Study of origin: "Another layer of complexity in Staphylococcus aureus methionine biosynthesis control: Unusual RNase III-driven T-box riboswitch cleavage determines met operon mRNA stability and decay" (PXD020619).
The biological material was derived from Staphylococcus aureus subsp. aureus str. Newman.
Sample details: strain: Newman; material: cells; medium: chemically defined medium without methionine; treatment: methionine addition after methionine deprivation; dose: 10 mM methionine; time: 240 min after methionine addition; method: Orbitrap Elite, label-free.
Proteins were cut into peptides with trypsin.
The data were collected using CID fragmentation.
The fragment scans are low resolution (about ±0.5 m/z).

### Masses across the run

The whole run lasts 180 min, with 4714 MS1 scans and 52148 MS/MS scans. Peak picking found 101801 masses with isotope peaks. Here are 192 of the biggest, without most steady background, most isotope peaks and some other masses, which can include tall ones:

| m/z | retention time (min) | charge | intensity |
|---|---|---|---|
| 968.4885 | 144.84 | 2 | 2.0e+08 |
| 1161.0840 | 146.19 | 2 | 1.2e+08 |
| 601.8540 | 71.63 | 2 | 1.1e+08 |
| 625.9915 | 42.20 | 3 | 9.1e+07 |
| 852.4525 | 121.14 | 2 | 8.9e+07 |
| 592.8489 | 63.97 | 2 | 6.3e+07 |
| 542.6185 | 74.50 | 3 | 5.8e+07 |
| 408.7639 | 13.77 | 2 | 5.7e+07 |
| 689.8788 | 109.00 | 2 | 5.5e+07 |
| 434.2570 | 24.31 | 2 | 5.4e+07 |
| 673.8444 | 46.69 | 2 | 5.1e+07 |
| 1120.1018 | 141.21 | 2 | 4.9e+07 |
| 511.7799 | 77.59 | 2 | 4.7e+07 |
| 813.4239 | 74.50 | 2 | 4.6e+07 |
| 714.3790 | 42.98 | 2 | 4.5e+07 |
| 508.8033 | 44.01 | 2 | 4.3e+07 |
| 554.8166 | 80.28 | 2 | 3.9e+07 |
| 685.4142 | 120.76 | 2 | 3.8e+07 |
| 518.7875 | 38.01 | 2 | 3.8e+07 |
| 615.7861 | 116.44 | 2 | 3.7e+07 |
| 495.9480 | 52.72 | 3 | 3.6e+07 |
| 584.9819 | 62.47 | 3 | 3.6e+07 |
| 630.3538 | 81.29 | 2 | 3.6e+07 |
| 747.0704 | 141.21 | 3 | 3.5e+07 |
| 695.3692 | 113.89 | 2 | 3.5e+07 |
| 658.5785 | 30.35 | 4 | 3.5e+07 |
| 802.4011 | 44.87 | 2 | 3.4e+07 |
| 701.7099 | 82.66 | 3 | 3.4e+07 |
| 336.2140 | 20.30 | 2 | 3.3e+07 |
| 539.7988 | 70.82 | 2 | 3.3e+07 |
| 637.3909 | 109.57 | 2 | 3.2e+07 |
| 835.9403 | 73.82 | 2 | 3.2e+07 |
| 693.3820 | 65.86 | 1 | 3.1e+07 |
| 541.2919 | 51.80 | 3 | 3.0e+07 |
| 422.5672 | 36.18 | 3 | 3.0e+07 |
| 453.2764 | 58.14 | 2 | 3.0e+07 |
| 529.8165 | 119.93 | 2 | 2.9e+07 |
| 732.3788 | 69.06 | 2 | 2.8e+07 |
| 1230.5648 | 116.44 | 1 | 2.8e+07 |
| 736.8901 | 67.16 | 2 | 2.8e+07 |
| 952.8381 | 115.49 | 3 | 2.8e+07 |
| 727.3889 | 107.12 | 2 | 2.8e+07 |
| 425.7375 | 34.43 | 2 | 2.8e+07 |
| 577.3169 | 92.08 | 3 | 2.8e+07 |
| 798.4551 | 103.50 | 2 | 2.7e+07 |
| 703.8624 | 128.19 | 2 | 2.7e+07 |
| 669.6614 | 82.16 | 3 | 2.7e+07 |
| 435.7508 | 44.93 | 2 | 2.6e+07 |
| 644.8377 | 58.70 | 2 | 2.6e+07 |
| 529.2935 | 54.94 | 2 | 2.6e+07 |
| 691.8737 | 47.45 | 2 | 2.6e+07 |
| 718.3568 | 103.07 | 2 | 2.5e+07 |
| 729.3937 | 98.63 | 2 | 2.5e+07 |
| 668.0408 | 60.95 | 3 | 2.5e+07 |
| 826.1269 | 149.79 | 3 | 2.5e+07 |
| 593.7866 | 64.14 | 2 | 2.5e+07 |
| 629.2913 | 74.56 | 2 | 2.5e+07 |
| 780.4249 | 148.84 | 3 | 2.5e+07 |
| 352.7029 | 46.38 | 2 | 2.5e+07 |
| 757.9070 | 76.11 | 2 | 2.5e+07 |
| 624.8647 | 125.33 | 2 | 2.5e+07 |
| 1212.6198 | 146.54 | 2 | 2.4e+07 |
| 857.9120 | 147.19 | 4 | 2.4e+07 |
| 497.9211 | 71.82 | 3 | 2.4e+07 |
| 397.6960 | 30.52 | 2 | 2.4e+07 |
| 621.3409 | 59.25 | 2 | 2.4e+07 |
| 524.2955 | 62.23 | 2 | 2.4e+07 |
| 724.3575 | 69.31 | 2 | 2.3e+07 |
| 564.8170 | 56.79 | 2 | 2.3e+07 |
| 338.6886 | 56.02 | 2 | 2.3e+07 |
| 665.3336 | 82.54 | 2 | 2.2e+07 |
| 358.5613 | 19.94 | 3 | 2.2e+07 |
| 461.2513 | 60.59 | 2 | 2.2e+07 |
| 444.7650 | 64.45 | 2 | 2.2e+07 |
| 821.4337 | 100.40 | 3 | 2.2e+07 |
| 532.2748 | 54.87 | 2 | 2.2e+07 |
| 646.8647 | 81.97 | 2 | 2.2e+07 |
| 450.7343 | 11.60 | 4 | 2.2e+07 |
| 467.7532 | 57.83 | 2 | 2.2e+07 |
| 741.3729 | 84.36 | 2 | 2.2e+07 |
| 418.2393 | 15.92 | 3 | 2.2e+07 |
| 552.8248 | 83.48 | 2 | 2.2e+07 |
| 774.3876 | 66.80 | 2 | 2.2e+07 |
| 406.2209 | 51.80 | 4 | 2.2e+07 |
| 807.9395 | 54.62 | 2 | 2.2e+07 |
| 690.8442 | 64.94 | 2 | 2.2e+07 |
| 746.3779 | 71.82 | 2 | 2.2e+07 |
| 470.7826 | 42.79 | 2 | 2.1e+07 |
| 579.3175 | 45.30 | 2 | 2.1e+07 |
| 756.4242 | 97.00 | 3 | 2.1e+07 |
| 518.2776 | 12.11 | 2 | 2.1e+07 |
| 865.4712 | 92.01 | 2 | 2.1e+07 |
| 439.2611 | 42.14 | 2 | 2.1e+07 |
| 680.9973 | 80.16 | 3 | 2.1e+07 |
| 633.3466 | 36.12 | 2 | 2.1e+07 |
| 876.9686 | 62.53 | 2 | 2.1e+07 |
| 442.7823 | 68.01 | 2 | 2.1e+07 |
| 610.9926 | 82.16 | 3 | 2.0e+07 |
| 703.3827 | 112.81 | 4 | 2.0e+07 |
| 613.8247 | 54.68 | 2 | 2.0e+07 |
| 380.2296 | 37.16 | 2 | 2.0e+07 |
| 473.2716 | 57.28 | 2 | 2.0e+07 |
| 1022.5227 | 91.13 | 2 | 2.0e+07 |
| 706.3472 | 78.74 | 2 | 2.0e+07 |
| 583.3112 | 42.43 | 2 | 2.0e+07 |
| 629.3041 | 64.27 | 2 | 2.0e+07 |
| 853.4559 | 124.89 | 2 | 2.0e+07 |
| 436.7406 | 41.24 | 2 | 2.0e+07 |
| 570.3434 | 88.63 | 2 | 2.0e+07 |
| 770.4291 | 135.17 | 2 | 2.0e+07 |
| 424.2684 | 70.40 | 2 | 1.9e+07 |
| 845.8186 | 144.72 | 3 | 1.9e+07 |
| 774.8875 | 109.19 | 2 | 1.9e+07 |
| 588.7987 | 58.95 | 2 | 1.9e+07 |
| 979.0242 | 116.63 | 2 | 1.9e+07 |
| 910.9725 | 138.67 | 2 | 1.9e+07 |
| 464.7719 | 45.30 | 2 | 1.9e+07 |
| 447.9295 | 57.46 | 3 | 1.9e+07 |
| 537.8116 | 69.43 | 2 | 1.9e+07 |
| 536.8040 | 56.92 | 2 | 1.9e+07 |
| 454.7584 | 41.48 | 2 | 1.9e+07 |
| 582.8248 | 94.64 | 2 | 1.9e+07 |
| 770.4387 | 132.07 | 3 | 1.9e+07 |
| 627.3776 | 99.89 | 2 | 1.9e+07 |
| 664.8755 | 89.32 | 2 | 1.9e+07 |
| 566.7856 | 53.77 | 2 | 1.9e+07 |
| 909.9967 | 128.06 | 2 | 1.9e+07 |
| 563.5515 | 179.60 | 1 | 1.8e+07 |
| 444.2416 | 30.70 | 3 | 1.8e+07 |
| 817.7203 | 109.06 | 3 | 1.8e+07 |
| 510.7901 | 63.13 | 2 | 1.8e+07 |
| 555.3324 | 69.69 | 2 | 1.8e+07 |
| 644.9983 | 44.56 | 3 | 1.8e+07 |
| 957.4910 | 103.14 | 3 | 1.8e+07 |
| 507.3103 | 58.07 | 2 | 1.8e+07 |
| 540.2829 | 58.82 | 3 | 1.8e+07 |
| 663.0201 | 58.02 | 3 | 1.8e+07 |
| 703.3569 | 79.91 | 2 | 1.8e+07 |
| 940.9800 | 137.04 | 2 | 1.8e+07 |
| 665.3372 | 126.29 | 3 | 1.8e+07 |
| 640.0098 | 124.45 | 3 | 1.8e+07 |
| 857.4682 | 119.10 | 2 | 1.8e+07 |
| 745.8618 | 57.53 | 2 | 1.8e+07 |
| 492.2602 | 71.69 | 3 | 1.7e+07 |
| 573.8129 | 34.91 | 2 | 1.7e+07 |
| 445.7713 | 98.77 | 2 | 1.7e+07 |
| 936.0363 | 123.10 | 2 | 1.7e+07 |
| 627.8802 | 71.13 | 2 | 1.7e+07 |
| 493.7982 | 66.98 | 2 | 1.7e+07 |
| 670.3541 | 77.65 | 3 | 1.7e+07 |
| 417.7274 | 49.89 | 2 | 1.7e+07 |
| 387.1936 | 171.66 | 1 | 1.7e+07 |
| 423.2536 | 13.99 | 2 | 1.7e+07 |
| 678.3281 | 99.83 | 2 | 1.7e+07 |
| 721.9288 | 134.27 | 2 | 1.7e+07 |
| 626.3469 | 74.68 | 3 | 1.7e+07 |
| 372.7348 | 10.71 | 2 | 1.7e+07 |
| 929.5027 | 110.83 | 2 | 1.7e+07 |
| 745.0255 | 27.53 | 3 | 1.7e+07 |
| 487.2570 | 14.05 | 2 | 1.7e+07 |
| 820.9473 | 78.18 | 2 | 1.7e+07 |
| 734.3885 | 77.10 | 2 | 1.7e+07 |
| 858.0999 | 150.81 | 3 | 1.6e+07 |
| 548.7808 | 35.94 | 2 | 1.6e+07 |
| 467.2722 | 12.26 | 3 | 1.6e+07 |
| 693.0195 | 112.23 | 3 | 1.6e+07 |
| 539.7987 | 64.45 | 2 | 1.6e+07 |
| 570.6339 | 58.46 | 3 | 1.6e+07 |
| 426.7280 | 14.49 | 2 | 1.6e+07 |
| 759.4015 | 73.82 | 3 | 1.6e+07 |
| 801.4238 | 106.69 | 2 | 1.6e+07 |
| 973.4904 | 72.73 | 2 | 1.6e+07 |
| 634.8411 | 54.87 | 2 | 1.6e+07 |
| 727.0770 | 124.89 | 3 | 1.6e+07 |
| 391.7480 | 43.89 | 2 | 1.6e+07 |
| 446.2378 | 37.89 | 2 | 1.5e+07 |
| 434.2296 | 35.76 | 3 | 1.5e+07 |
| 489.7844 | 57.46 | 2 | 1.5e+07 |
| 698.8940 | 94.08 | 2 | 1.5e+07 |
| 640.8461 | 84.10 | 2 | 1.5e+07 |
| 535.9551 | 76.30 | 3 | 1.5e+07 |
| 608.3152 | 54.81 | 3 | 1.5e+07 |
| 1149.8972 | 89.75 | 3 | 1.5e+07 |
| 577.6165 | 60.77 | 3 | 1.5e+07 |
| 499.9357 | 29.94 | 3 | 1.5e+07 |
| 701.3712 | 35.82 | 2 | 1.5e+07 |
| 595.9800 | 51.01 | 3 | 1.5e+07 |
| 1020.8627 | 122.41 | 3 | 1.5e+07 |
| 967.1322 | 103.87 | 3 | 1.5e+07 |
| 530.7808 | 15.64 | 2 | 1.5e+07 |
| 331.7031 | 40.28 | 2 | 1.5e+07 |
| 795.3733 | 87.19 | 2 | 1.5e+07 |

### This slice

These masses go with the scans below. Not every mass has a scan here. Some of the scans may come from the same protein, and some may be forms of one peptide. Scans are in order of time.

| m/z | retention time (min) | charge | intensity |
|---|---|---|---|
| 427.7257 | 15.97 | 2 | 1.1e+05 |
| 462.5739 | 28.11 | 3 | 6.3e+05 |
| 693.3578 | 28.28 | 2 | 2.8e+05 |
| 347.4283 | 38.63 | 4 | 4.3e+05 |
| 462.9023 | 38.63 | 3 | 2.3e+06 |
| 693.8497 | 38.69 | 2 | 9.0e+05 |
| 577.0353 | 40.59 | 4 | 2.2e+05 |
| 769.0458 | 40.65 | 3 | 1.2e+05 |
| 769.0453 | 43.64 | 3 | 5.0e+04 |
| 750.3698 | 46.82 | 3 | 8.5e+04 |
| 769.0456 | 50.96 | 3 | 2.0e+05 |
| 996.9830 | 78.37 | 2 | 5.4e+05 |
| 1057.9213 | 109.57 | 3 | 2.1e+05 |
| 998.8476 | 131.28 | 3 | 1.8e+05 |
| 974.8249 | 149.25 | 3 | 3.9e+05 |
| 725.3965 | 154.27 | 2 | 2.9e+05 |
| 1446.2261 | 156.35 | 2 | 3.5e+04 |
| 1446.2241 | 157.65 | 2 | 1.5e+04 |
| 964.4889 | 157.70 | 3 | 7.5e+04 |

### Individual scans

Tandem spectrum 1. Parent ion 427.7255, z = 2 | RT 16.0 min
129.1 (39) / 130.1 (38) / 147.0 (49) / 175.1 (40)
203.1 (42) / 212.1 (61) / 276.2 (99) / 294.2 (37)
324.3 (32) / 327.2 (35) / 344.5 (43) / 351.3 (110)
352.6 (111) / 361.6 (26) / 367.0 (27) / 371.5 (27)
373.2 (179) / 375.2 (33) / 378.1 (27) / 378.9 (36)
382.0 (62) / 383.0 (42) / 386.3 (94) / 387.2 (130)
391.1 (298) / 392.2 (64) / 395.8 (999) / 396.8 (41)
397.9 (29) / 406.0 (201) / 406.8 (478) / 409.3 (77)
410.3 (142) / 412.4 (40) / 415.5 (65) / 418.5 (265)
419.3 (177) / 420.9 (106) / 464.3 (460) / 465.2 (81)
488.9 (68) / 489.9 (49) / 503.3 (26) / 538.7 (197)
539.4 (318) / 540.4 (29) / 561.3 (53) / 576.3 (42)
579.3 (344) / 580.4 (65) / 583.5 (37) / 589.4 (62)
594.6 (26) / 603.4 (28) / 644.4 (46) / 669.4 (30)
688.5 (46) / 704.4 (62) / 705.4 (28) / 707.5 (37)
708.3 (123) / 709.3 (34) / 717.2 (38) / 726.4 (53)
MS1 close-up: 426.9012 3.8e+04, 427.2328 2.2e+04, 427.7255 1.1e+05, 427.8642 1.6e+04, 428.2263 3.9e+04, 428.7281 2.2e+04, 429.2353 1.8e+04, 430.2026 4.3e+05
Fragment ions:
y(1) +K 147.0
y(2) +F 294.2
y(3) +G 351.3
y(4) +L 464.3
y(5) +D 579.3
b(3) +M(ox)KD 391.1
b(6) +LGF 708.3
y(1)-H2O 129.1
b(3)-H2O 373.2
b(2) or y(2)-H2O 276.2
precursor-H2O^2+ 418.5
b(3) iso1 392.2
y(4) iso1 465.2
y(5) iso1 580.4
b(6) iso1 709.3
Shortlist:
1. M(ox)KDLGFK - secure, 99%

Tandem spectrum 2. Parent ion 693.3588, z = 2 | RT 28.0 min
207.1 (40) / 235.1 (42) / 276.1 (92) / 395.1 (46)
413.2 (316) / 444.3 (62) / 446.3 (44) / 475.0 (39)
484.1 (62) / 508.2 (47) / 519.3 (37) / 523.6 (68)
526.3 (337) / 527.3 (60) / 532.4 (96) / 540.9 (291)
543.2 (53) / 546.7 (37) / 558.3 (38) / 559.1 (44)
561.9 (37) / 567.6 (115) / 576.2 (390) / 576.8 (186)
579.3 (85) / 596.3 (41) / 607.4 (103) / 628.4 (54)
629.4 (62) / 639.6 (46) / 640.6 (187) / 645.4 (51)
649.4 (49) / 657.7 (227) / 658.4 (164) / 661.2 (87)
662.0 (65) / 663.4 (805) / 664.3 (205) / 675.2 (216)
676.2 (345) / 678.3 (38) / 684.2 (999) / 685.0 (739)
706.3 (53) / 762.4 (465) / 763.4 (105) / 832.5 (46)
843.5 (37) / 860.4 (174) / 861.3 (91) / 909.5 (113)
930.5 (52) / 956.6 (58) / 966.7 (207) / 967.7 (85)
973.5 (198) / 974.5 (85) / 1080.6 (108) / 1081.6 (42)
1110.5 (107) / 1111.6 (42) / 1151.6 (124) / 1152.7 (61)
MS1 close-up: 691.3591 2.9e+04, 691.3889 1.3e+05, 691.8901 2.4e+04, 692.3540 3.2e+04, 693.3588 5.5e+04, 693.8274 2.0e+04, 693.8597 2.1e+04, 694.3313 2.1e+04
Fragment ions:
y(2) +TR 276.1
y(3) +H 413.2
y(4) +L 526.3
y(5) +H 663.4
y(6) +V 762.4
y(7) +F 909.5
y(8) +G 966.7
y(9) +N 1080.6
y(9)^2+ 540.9
y(10) +A 1151.6
y(10)^2+ 576.2
b(2) +AY 235.1
b(8) 860.4
b(9) +L 973.5
b(10) +H 1110.5
y(5)-H2O 645.4
b(7)-NH3 706.3
b(8)-NH3 843.5
b(9)-NH3 956.6
a(2) 207.1
a(6) 596.3
a(8) 832.5
precursor-H2O^2+ 684.2
y(4) iso1 527.3
y(5) iso1 664.3
y(6) iso1 763.4
b(8) iso1 861.3
y(8) iso1 967.7
b(9) iso1 974.5
y(9) iso1 1081.6
b(10) iso1 1111.6
y(10) iso1 1152.7
Shortlist:
1. AYANGFVHLHTR - secure, 99%

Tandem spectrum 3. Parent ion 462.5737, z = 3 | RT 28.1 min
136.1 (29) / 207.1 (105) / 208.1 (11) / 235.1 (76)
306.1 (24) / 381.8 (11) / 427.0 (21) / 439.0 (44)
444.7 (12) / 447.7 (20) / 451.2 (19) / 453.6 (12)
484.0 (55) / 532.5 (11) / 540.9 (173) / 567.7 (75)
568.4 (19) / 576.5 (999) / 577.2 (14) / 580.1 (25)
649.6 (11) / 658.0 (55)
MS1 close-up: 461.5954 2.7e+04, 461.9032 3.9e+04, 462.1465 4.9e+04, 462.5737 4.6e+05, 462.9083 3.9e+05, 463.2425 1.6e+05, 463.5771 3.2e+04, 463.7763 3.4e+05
Same neutral mass as scan 2, in a different charge state and at about the same time. Shared peaks include that scan's b(2), y(9)^2+ and y(10)^2+.
Fragment ions:
y(8)^2+ 484.0
y(9)^2+ +N 540.9
y(10)^2+ +A 576.5
y(11)^2+ +Y 658.0
y(11)^3+ 439.0
b(2) +AY 235.1
b(3) +A 306.1
a(2) or y(3)^2+ 207.1
Imm-Y 136.1
Shortlist:
1. AYANGFVHLHTR - secure, 99%

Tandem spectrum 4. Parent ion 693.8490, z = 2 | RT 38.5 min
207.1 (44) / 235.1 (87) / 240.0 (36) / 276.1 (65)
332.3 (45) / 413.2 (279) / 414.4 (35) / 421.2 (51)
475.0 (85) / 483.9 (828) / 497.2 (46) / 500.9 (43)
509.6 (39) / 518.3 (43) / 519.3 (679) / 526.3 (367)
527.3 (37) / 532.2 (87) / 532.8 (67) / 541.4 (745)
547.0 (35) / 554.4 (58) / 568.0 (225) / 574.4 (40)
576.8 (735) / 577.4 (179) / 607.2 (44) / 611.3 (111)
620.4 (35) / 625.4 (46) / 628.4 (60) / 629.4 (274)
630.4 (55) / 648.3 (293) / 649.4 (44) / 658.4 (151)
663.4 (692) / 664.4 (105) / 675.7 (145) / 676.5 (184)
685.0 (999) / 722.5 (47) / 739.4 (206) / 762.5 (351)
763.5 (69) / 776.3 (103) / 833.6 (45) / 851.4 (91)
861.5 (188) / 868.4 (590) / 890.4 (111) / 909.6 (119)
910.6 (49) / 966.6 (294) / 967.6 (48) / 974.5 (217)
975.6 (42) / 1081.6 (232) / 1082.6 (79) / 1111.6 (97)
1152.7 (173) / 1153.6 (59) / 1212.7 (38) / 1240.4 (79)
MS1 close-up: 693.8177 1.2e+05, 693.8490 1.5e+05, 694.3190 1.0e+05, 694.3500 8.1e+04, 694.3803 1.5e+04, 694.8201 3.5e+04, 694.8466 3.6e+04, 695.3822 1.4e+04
Compared with scan 2, this peptide measures about 0.98 Da heavier. Shared peaks include that scan's y(2), y(3), y(4), y(5), y(6), y(7), y(8) and y(9)^2+.
Fragment ions:
y(2) +TR 276.1
y(3) +H 413.2
y(4) +L 526.3
y(5) +H 663.4
y(6) +V 762.5
y(7) +F 909.6
y(8) +G 966.6
y(8)^2+ 483.9
y(9) +N(deam) 1081.6
y(9)^2+ 541.4
y(10) +A 1152.7
y(10)^2+ 576.8
y(11)^2+ +Y 658.4
b(2) +AY 235.1
b(4) +AN(deam) 421.2
b(6) +GF 625.4
b(8) +VH 861.5
b(9) +L 974.5
b(10) +H 1111.6
b(11) +T 1212.7
y(8)-H2O^2+ 475.0
y(10)-H2O^2+ 568.0
b(6)-H2O 607.2
a(2) 207.1
precursor-H2O^2+ 685.0
y(3) iso1 414.4
y(4) iso1 527.3
y(5) iso1 664.4
y(6) iso1 763.5
y(7) iso1 910.6
y(8) iso1 967.6
b(9) iso1 975.6
y(9) iso1 1082.6
y(10) iso1 1153.6
Shortlist:
1. AYAN(deam)GFVHLHTR - secure, 99%

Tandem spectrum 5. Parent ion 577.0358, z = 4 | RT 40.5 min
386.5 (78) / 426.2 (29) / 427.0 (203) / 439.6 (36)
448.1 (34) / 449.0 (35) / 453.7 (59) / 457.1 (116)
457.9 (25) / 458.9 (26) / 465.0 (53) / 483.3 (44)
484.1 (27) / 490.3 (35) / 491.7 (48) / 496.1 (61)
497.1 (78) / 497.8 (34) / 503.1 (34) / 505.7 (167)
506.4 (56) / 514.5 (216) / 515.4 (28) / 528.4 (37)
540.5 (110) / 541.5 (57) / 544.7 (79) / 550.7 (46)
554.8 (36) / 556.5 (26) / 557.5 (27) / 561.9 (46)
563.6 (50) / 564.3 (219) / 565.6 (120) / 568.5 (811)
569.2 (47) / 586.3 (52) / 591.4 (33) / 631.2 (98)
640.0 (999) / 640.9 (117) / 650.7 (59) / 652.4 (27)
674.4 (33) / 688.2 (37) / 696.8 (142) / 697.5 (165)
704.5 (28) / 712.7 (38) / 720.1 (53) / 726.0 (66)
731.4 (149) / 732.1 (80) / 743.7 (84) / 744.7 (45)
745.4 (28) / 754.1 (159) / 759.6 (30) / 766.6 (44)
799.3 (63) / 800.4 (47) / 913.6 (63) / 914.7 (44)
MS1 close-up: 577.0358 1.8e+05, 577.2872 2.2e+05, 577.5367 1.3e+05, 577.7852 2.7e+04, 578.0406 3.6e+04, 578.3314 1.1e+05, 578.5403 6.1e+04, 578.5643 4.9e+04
Fragment ions:
y(10)^2+ 640.0
y(11)^2+ +N 696.8
y(12)^2+ +N 754.1
b(6) 565.6
b(9) +SFN 913.6
b(10)^2+ +N 514.5
y(10)-H2O^2+ 631.2
Shortlist:
1. IGVHASSFNNPTFTEEQNK(cam)K - uncertain, 45%
2. IGVHASSFNNPTFTE(cam)EQNKK - outside chance, 10%
3. IGVHASSFNNPTFTEE(cam)QNKK - outside chance, 10%
The peaks do not settle the modification site.

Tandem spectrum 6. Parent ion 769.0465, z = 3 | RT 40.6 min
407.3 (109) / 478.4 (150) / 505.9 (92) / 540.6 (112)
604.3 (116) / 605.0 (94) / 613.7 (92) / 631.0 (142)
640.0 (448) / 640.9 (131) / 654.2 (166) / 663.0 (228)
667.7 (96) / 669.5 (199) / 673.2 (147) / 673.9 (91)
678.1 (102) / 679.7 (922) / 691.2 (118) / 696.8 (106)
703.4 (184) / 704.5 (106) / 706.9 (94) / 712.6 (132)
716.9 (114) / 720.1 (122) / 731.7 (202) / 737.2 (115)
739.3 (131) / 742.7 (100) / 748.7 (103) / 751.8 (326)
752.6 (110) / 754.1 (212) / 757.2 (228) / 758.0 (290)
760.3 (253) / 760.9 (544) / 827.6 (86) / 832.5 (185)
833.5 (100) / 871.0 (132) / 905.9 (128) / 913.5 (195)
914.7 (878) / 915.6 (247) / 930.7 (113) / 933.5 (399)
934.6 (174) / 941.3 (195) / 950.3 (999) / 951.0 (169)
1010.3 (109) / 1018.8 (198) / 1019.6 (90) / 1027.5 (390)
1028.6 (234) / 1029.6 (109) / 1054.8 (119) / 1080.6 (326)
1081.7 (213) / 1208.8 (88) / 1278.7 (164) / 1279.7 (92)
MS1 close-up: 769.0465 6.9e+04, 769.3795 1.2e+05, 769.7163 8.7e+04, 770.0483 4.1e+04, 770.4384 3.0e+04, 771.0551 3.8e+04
Fragment ions:
y(5) 703.4
y(6) +E 832.5
y(7) +T 933.5
y(8) +F 1080.6
y(10) +PT 1278.7
y(10)^2+ 640.0
y(11)^2+ +N 696.8
y(12)^2+ +N 754.1
y(13)^2+ +F 827.6
y(14)^2+ +S 871.0
y(15)^2+ +S 914.7
y(16)^2+ +A 950.3
y(17)^2+ +H 1018.8
y(17)^3+ 679.7
b(4) 407.3
b(5) +A 478.4
b(9) 913.5
b(10) +N 1027.5
b(17)^2+ 930.7
b(13)-H2O^2+ 678.1
y(5) iso1 704.5
y(6) iso1 833.5
y(7) iso1 934.6
b(10) iso1 1028.6
y(8) iso1 1081.7
y(10) iso1 1279.7
Shortlist:
1. IGVHASSFNNPTFTEEQNK(cam)K - uncertain, 50%
2. IGVHASSFNNPTFTEE(cam)QNKK - outside chance, 15%
The peaks do not settle the modification site.

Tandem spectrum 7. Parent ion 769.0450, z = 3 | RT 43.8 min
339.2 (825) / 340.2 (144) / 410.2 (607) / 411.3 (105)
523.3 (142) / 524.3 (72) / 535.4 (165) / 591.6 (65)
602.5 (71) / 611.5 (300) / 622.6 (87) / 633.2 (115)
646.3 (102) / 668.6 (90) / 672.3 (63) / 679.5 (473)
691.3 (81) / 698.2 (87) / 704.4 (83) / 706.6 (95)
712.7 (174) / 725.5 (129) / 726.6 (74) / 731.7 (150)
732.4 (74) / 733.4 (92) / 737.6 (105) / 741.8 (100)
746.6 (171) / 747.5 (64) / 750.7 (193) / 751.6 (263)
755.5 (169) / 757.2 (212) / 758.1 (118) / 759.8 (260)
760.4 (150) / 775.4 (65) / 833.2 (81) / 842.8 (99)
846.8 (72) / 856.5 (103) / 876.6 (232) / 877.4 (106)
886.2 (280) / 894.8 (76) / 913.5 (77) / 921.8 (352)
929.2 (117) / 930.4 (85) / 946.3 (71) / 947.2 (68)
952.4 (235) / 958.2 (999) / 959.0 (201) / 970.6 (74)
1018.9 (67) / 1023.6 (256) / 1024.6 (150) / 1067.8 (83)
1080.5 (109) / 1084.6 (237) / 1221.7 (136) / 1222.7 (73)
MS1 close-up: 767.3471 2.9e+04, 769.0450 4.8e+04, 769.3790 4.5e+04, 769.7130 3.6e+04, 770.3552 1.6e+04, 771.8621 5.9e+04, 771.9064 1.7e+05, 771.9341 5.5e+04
Fragment ions:
y(5) 646.3
y(6) +E 775.4
y(7) +T 876.6
y(8) +F 1023.6
y(10) +PT 1221.7
y(10)^2+ 611.5
y(11)^2+ +N 668.6
y(12)^2+ +N 725.5
y(14)^2+ +SF 842.8
y(16)^2+ +AS 921.8
y(19)^3+ +GVH 712.7
b(5) 535.4
b(6) +S 622.6
b(8) +SF 856.5
b(9) +N 970.6
b(10) +N 1084.6
b(11)^2+ +P 591.6
y(10)-H2O^2+ 602.5
b(13)-H2O^2+ or y(19)-H2O^3+ 706.6
y(15)^2+ or b(16)-H2O^2+ 886.2
y(7) iso1 877.4
y(8) iso1 1024.6
y(10) iso1 1222.7
Shortlist:
1. (cam)-IGVHASSFNNPTFTEEQNKK - favoured, 65%
2. IGVH(cam)ASSFNNPTFTEEQNKK - outside chance, 25%
The peaks do not settle the modification site.

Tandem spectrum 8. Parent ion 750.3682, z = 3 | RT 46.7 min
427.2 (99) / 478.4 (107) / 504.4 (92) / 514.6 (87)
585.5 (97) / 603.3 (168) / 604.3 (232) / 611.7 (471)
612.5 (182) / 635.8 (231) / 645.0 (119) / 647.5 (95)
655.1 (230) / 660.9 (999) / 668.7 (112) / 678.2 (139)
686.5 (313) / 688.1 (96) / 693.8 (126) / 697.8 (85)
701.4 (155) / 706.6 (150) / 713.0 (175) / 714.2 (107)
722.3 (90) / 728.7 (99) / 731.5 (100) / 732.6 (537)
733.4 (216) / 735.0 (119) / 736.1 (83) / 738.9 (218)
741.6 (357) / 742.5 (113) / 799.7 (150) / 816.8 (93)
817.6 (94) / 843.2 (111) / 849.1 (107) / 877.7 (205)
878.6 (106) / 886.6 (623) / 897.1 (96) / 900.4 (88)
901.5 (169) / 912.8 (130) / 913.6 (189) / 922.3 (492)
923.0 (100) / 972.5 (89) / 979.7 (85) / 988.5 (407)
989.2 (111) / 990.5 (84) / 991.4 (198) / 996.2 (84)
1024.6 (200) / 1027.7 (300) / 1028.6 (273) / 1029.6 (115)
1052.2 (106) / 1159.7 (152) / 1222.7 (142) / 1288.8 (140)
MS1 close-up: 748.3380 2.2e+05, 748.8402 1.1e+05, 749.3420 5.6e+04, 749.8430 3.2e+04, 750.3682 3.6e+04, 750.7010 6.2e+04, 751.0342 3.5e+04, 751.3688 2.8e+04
Fragment ions:
y(5) 647.5
y(7) +TE 877.7
y(8) +F 1024.6
y(10) +PT 1222.7
y(10)^2+ 611.7
y(14)^2+ 843.2
y(15)^2+ +S 886.6
y(16)^2+ +A 922.3
y(17)^3+ +H 660.9
b(5) 478.4
b(9) 913.6
b(10) +N 1027.7
b(10)^2+ 514.6
b(19)^2+ 1052.2
y(13)^2+ or b(8) 799.7
y(7) iso1 878.6
Shortlist:
1. IGVHASSFNNPTFTEEQN(deam)KK - uncertain, 60%
2. IGVHASSFNNPTFTEEQ(deam)NKK - outside chance, 35%
The peaks do not settle the modification site.

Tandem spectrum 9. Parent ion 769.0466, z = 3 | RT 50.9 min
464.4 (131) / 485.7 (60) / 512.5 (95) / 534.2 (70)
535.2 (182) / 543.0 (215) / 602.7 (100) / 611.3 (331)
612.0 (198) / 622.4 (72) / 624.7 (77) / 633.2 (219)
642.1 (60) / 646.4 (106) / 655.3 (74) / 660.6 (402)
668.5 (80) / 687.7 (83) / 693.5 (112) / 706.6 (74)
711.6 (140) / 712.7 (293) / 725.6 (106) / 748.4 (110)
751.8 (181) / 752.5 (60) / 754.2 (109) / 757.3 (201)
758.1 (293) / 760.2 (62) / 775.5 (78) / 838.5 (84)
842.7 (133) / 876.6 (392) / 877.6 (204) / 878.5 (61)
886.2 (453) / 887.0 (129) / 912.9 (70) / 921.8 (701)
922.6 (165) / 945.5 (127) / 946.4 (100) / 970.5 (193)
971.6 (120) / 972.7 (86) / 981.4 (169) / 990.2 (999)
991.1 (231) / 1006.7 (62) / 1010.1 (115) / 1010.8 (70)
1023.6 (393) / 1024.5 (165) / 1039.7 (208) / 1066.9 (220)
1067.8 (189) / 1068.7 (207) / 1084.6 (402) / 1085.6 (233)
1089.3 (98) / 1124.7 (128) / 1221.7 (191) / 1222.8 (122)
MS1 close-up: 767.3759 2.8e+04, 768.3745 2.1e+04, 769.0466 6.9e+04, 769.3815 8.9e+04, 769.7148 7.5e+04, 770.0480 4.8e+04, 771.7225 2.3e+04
Fragment ions:
y(5) 646.4
y(6) +E 775.5
y(7) +T 876.6
y(8) +F 1023.6
y(8)^2+ 512.5
y(9) +T 1124.7
y(10) +P 1221.7
y(10)^2+ 611.3
y(11)^2+ +N 668.5
y(12)^2+ +N 725.6
y(14)^2+ +SF 842.7
y(15)^2+ +S 886.2
y(16)^2+ +A 921.8
y(17)^2+ +H 990.2
y(17)^3+ 660.6
y(18)^2+ +V 1039.7
b(4) 464.4
b(6) +AS 622.4
b(9) +SFN 970.5
b(10) +N 1084.6
b(10)^2+ 543.0
b(12)^2+ +PT 642.1
b(8)-H2O 838.5
y(7) iso1 877.6
b(9) iso1 971.6
y(8) iso1 1024.5
b(10) iso1 1085.6
y(10) iso1 1222.8
Shortlist:
1. (cam)-IGVHASSFNNPTFTEEQNKK - favoured, 70%

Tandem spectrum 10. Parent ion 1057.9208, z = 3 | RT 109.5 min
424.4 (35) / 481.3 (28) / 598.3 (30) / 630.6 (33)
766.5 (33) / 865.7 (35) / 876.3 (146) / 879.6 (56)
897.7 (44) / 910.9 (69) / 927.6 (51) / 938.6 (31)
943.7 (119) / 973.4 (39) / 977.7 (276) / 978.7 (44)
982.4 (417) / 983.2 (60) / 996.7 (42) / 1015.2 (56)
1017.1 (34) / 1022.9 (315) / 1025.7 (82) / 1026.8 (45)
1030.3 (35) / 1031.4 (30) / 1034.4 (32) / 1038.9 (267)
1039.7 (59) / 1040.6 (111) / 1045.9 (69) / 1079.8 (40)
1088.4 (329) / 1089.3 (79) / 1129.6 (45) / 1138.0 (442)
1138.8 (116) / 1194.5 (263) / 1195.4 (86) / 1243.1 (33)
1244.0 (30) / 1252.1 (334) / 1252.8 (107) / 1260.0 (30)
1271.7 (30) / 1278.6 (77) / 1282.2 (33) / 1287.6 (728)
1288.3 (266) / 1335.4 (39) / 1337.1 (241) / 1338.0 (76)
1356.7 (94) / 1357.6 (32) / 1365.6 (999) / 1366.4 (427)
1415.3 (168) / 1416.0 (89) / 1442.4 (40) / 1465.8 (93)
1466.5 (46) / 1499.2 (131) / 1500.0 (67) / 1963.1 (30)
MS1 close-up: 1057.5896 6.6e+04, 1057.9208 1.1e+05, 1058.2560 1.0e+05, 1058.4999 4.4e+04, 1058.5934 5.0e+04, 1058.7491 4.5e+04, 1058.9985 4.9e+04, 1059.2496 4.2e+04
Fragment ions:
y(5) 630.6
y(8) +EHE 1025.7
y(14)^2+ 876.3
y(16)^2+ +PD 982.4
y(17)^2+ +L 1038.9
y(18)^2+ +V 1088.4
y(19)^2+ +V 1138.0
y(20)^2+ +I 1194.5
y(21)^2+ +D 1252.1
y(22)^2+ +A 1287.6
y(23)^2+ +V 1337.1
y(24)^2+ +G 1365.6
y(24)^3+ 910.9
y(25)^2+ +V 1415.3
y(26)^2+ +T 1465.8
y(26)^3+ 977.7
y(28)^3+ +GI 1034.4
b(7) 598.3
b(10) +ADI 897.7
b(11) +V 996.7
b(24)^2+ 1271.7
b(28)^2+ 1499.2
y(24)-H2O^2+ 1356.7
b(5)-H2O 424.4
b(6)-H2O 481.3
y(8) iso1 1026.8
Shortlist:
1. AGITVGVADIVVLPDKQQ(deam)ILDEHEKLVDR - uncertain, 45%
2. AGITVGVADIVVLPDKQ(deam)QILDEHEKLVDR - uncertain, 45%

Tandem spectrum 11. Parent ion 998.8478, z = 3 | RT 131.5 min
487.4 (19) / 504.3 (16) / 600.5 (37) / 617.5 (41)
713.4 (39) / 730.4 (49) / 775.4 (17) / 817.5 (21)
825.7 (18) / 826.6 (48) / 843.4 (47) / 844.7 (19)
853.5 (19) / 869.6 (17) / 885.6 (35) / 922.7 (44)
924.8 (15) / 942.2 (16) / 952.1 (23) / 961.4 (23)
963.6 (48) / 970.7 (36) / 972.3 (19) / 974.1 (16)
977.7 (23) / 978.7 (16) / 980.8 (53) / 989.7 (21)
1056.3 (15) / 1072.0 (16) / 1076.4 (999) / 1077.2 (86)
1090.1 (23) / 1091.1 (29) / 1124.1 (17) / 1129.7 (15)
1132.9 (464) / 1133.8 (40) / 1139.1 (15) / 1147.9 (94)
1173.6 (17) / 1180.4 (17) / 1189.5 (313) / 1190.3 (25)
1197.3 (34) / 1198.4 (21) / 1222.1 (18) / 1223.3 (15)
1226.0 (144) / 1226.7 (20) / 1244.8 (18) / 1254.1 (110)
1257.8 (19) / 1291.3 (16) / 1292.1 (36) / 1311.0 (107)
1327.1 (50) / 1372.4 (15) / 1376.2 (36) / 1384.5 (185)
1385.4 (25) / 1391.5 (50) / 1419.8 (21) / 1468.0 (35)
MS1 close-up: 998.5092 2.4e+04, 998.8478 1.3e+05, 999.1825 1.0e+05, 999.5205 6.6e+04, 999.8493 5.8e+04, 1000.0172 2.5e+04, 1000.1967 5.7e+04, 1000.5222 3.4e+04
Fragment ions:
y(16)^2+ 970.7
y(18)^2+ +PD 1076.4
y(19)^2+ +I 1132.9
y(20)^2+ +I 1189.5
y(21)^2+ +E 1254.1
y(22)^2+ +N 1311.0
y(23)^2+ +F 1384.5
b(5) 617.5
b(6) +I 730.4
b(7) +I 843.4
b(21)^2+ 1226.0
y(10)-H2O 1226.7
b(6)-NH3 713.4
b(7)-NH3 826.6
Shortlist:
1. IIFNEIIPDSFAYINEPTQEN(deam)LERK - uncertain, 45%
2. IIFNEIIPDSFAYINEPTQ(deam)ENLERK - outside chance, 20%
3. IIFNEIIPDSFAYIN(deam)EPTQENLERK - outside chance, 20%
The peaks do not settle the modification site.

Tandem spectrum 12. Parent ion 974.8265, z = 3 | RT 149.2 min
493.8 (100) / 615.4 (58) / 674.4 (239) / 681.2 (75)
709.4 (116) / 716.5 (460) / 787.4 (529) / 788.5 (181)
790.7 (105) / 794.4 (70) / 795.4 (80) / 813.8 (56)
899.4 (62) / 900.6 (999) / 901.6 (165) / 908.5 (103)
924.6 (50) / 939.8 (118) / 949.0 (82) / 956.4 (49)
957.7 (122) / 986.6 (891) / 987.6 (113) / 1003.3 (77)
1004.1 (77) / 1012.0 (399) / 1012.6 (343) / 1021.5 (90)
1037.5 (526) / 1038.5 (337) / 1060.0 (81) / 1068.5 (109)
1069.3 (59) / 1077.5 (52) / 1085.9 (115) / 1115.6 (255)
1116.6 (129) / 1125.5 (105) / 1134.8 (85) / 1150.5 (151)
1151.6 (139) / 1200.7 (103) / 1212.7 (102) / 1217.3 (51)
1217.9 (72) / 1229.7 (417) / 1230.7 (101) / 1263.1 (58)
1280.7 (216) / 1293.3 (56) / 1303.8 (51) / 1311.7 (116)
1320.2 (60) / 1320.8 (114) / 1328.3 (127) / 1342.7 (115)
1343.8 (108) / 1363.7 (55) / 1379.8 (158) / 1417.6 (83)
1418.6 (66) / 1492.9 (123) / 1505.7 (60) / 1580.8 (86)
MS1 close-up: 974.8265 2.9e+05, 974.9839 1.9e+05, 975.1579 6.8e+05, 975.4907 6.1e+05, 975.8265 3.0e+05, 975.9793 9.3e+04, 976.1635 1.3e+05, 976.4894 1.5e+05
Fragment ions:
y(8) 986.6
y(8)^2+ 493.8
y(9) +E 1115.6
y(10) +N 1229.7
y(10)^2+ 615.4
y(11) +I 1342.7
y(12) +Y 1505.7
y(17)^2+ 1012.0
y(18)^2+ +I 1068.5
y(19)^2+ +I 1125.5
y(22)^2+ +FNE 1320.2
b(5) 674.4
b(6) +I 787.4
b(7) +I 900.6
b(12)^2+ 709.4
b(13) +Y 1580.8
y(10)-NH3 1212.7
b(7) iso1 901.6
y(8) iso1 987.6
y(9) iso1 1116.6
y(10) iso1 1230.7
y(11) iso1 1343.8
Shortlist:
1. (cam)-IIFNEIIPDSFAYINEPTQENLER - outside chance, 35%

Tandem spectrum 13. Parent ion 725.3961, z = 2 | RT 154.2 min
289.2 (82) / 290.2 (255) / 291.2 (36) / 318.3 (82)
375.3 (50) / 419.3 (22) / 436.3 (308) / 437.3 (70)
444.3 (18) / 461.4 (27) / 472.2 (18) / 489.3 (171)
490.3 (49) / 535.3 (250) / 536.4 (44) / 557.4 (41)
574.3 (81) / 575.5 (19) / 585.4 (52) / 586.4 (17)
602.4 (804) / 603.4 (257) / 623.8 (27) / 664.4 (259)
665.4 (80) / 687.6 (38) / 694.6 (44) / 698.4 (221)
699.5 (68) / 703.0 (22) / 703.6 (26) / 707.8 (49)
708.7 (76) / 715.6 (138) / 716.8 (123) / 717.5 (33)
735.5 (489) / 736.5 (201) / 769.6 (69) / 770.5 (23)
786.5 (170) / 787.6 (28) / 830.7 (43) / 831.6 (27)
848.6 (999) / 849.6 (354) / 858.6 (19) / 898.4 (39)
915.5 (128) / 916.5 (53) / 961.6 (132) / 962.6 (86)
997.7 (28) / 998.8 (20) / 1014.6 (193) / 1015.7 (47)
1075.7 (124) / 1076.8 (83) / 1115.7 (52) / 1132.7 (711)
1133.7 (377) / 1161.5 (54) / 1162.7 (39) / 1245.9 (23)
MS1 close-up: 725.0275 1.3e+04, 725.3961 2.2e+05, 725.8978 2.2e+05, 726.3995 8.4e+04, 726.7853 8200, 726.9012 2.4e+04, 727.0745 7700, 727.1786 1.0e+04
Fragment ions:
y(2) +NR 289.2
y(3) +F 436.3
y(4) +V 535.3
y(5) +E 664.4
y(6) +A 735.5
y(7) +I 848.6
y(8) +I 961.6
y(9) +N 1075.7
y(10) +G 1132.7
y(11) +L 1245.9
b(2) +(cam)-FL 318.3
b(3) +G 375.3
b(4) +N 489.3
b(5) +I 602.4
b(6) +I 715.6
b(7) +A 786.5
b(8) +E 915.5
b(9) +V 1014.6
y(3)-NH3 419.3
y(6)-H2O 717.5
y(7)-H2O 830.7
y(10)-NH3 1115.7
b(4)-NH3 472.2
b(5)-NH3 585.4
b(6)-NH3 698.4
b(7)-NH3 769.6
b(9)-NH3 997.7
a(2) 290.2
a(4) 461.4
a(5) 574.3
a(6) 687.6
y(3) iso1 437.3
b(4) iso1 490.3
y(4) iso1 536.4
b(5)-NH3 iso1 586.4
b(5) iso1 603.4
y(5) iso1 665.4
b(6)-NH3 iso1 699.5
y(6) iso1 736.5
b(7)-NH3 iso1 770.5
b(7) iso1 787.6
y(7) iso1 849.6
b(8) iso1 916.5
y(8) iso1 962.6
b(9)-NH3 iso1 998.8
b(9) iso1 1015.7
y(9) iso1 1076.8
y(10) iso1 1133.7
Shortlist:
1. (cam)-FLGNIIAEVFNR - probable, 85%

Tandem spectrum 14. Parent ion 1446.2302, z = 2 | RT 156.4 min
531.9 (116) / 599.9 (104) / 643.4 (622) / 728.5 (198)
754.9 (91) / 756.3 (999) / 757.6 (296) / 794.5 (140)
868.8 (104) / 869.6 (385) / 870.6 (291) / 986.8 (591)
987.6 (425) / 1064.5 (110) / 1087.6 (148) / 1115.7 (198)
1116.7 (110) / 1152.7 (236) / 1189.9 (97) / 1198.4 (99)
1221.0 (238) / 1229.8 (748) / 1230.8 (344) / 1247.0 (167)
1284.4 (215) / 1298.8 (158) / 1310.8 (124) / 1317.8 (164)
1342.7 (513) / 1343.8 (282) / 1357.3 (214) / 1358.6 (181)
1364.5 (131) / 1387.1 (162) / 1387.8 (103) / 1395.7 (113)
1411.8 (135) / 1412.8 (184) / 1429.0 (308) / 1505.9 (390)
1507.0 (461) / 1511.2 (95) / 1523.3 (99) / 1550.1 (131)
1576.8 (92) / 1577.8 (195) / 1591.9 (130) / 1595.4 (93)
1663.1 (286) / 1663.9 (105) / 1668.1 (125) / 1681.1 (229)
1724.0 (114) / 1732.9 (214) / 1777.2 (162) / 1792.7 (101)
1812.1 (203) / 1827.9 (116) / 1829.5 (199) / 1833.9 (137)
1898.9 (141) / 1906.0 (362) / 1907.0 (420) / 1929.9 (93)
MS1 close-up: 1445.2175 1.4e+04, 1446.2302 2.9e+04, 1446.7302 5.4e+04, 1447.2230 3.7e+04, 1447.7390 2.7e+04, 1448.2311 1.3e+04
Fragment ions:
y(8) 986.8
y(9) +E 1115.7
y(10) +N 1229.8
y(11) +I 1342.7
y(12) +Y 1505.9
y(13) +A 1576.8
y(14) +F 1724.0
y(20)^2+ 1189.9
y(21)^2+ +N 1247.0
b(5) 643.4
b(6) +I 756.3
b(7) +I 869.6
b(14) 1663.1
b(16) +NE 1906.0
b(9)-NH3 1064.5
b(11)-NH3 1298.8
a(6) 728.5
y(8) iso1 987.6
y(9) iso1 1116.7
y(10) iso1 1230.8
y(11) iso1 1343.8
b(14) iso1 1663.9
b(16) iso1 1907.0
Shortlist:
1. (+26)-IIFNEIIPDSFAYINEPTQENLER - probable, 90%

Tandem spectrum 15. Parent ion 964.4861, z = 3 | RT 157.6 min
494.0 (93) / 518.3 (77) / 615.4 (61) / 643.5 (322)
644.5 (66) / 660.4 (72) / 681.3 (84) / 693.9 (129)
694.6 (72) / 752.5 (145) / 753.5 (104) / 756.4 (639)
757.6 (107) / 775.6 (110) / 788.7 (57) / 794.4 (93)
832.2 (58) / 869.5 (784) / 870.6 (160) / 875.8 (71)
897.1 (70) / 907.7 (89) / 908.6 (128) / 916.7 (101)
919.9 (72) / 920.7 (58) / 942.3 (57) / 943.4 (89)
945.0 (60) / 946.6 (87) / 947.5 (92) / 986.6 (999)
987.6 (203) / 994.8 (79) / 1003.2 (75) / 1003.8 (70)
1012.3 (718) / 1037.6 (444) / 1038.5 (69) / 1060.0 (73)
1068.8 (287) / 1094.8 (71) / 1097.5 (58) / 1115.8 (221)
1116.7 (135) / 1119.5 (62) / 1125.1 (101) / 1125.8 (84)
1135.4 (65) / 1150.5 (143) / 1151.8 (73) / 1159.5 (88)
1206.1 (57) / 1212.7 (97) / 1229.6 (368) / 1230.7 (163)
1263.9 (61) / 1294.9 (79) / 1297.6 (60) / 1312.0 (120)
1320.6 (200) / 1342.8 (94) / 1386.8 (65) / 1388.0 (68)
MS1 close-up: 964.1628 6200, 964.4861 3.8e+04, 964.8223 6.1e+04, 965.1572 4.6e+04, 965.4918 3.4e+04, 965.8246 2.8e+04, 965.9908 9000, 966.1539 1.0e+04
Fragment ions:
y(5) 660.4
y(8) +PTQ 986.6
y(8)^2+ 494.0
y(9) +E 1115.8
y(10) +N 1229.6
y(11) +I 1342.8
y(17)^2+ 1012.3
y(18)^2+ +I 1068.8
y(19)^2+ +I 1125.1
y(22)^2+ +FNE 1320.6
b(5) 643.5
b(6) +I 756.4
b(7) +I 869.5
b(12) 1386.8
b(12)^2+ 693.9
b(13)^2+ +Y 775.6
b(14)^2+ +I 832.2
b(22)^2+ 1294.9
y(9)-H2O 1097.5
y(15)-H2O^2+ 897.1
y(17)-H2O^2+ 1003.2
b(5) iso1 644.5
b(6) iso1 757.6
b(7) iso1 870.6
y(8) iso1 987.6
y(10) iso1 1230.7
Shortlist:
1. (+26)-IIFNEIIPDSFAYINEPTQENLER - outside chance, 35%

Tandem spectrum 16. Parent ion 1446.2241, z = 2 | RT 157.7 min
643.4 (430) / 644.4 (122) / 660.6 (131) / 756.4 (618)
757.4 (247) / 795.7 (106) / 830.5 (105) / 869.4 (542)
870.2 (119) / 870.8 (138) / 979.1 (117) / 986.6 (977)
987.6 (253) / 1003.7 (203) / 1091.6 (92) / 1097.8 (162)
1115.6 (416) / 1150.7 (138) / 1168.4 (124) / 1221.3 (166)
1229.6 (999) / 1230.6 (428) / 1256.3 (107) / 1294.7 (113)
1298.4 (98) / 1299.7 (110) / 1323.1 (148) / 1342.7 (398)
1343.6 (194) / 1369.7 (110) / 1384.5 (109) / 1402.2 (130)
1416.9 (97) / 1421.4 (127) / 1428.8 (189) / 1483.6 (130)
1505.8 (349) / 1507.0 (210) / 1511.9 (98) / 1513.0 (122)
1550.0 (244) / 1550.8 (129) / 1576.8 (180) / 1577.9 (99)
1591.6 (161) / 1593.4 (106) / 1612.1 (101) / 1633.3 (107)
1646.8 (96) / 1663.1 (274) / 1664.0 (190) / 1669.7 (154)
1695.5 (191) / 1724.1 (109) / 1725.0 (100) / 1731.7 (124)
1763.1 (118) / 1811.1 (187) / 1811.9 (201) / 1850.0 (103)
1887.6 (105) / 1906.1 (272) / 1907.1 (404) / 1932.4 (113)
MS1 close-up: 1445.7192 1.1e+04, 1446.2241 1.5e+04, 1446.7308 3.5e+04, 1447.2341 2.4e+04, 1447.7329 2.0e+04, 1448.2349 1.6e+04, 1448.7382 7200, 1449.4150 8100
The same precursor as scan 14. Recurring here: that scan's b(14), b(16), y(8), y(9), y(10), y(11), y(12) and y(13).
Fragment ions:
y(8) 986.6
y(9) +E 1115.6
y(10) +N 1229.6
y(11) +I 1342.7
y(12) +Y 1505.8
y(13) +A 1576.8
y(15) +SF 1811.1
b(5) 643.4
b(6) +I 756.4
b(7) +I 869.4
b(13) 1550.0
b(14) +I 1663.1
b(16) +NE 1906.1
b(10)-H2O 1150.7
b(12)-NH3 1369.7
b(5) iso1 644.4
b(6) iso1 757.4
y(8) iso1 987.6
y(10) iso1 1230.6
y(11) iso1 1343.6
b(13) iso1 1550.8
y(13) iso1 1577.9
b(14) iso1 1664.0
y(15) iso1 1811.9
Shortlist:
1. (+26)-IIFNEIIPDSFAYINEPTQENLER - probable, 90%

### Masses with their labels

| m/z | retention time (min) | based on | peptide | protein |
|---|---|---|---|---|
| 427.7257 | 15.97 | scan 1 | M(ox)KDLGFK | rpoC |
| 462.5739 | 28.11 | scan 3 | AYANGFVHLHTR | rpoC |
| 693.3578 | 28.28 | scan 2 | AYANGFVHLHTR | rpoC |
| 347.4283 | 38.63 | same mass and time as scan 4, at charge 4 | AYAN(deam)GFVHLHTR | rpoC |
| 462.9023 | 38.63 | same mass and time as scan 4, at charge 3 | AYAN(deam)GFVHLHTR | rpoC |
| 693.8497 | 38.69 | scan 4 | AYAN(deam)GFVHLHTR | rpoC |
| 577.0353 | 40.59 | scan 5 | IGVHASSFNNPTFTEEQNK(cam)K (only a guess) | rpoC, if the peptide is right |
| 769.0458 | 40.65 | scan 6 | IGVHASSFNNPTFTEEQNK(cam)K (uncertain) | rpoC, if the peptide is right |
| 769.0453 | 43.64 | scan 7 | (cam)-IGVHASSFNNPTFTEEQNKK (site uncertain) | rpoC |
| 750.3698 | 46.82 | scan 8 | IGVHASSFNNPTFTEEQN(deam)KK (site uncertain) | rpoC |
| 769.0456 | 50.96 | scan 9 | (cam)-IGVHASSFNNPTFTEEQNKK (uncertain) | rpoC, if the peptide is right |
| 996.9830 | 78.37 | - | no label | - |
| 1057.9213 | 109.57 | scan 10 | AGITVGVADIVVLPDKQQ(deam)ILDEHEKLVDR (uncertain) | rpoC |
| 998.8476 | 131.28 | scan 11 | IIFNEIIPDSFAYINEPTQEN(deam)LERK (site uncertain) | rpoC |
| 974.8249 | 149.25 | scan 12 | (cam)-IIFNEIIPDSFAYINEPTQENLER (only a guess) | rpoC, if the peptide is right |
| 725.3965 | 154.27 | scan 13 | (cam)-FLGNIIAEVFNR | rpoC |
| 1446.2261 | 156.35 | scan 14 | (+26)-IIFNEIIPDSFAYINEPTQENLER | rpoC |
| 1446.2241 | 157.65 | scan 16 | (+26)-IIFNEIIPDSFAYINEPTQENLER | rpoC |
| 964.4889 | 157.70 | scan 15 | (+26)-IIFNEIIPDSFAYINEPTQENLER (only a guess) | rpoC, if the peptide is right |

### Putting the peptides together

- Scans 1, 2, 3, 4, 7, 8, 10, 11, 13, 14 and 16: 7 peptides of DNA-directed RNA polymerase subunit beta' (rpoC, P60284). These scans cover residues 525-556, 565-589, 623-634, 647-653 and 658-686 of its 1207 residues. Scans 5, 6, 9, 12 and 15 may belong here too.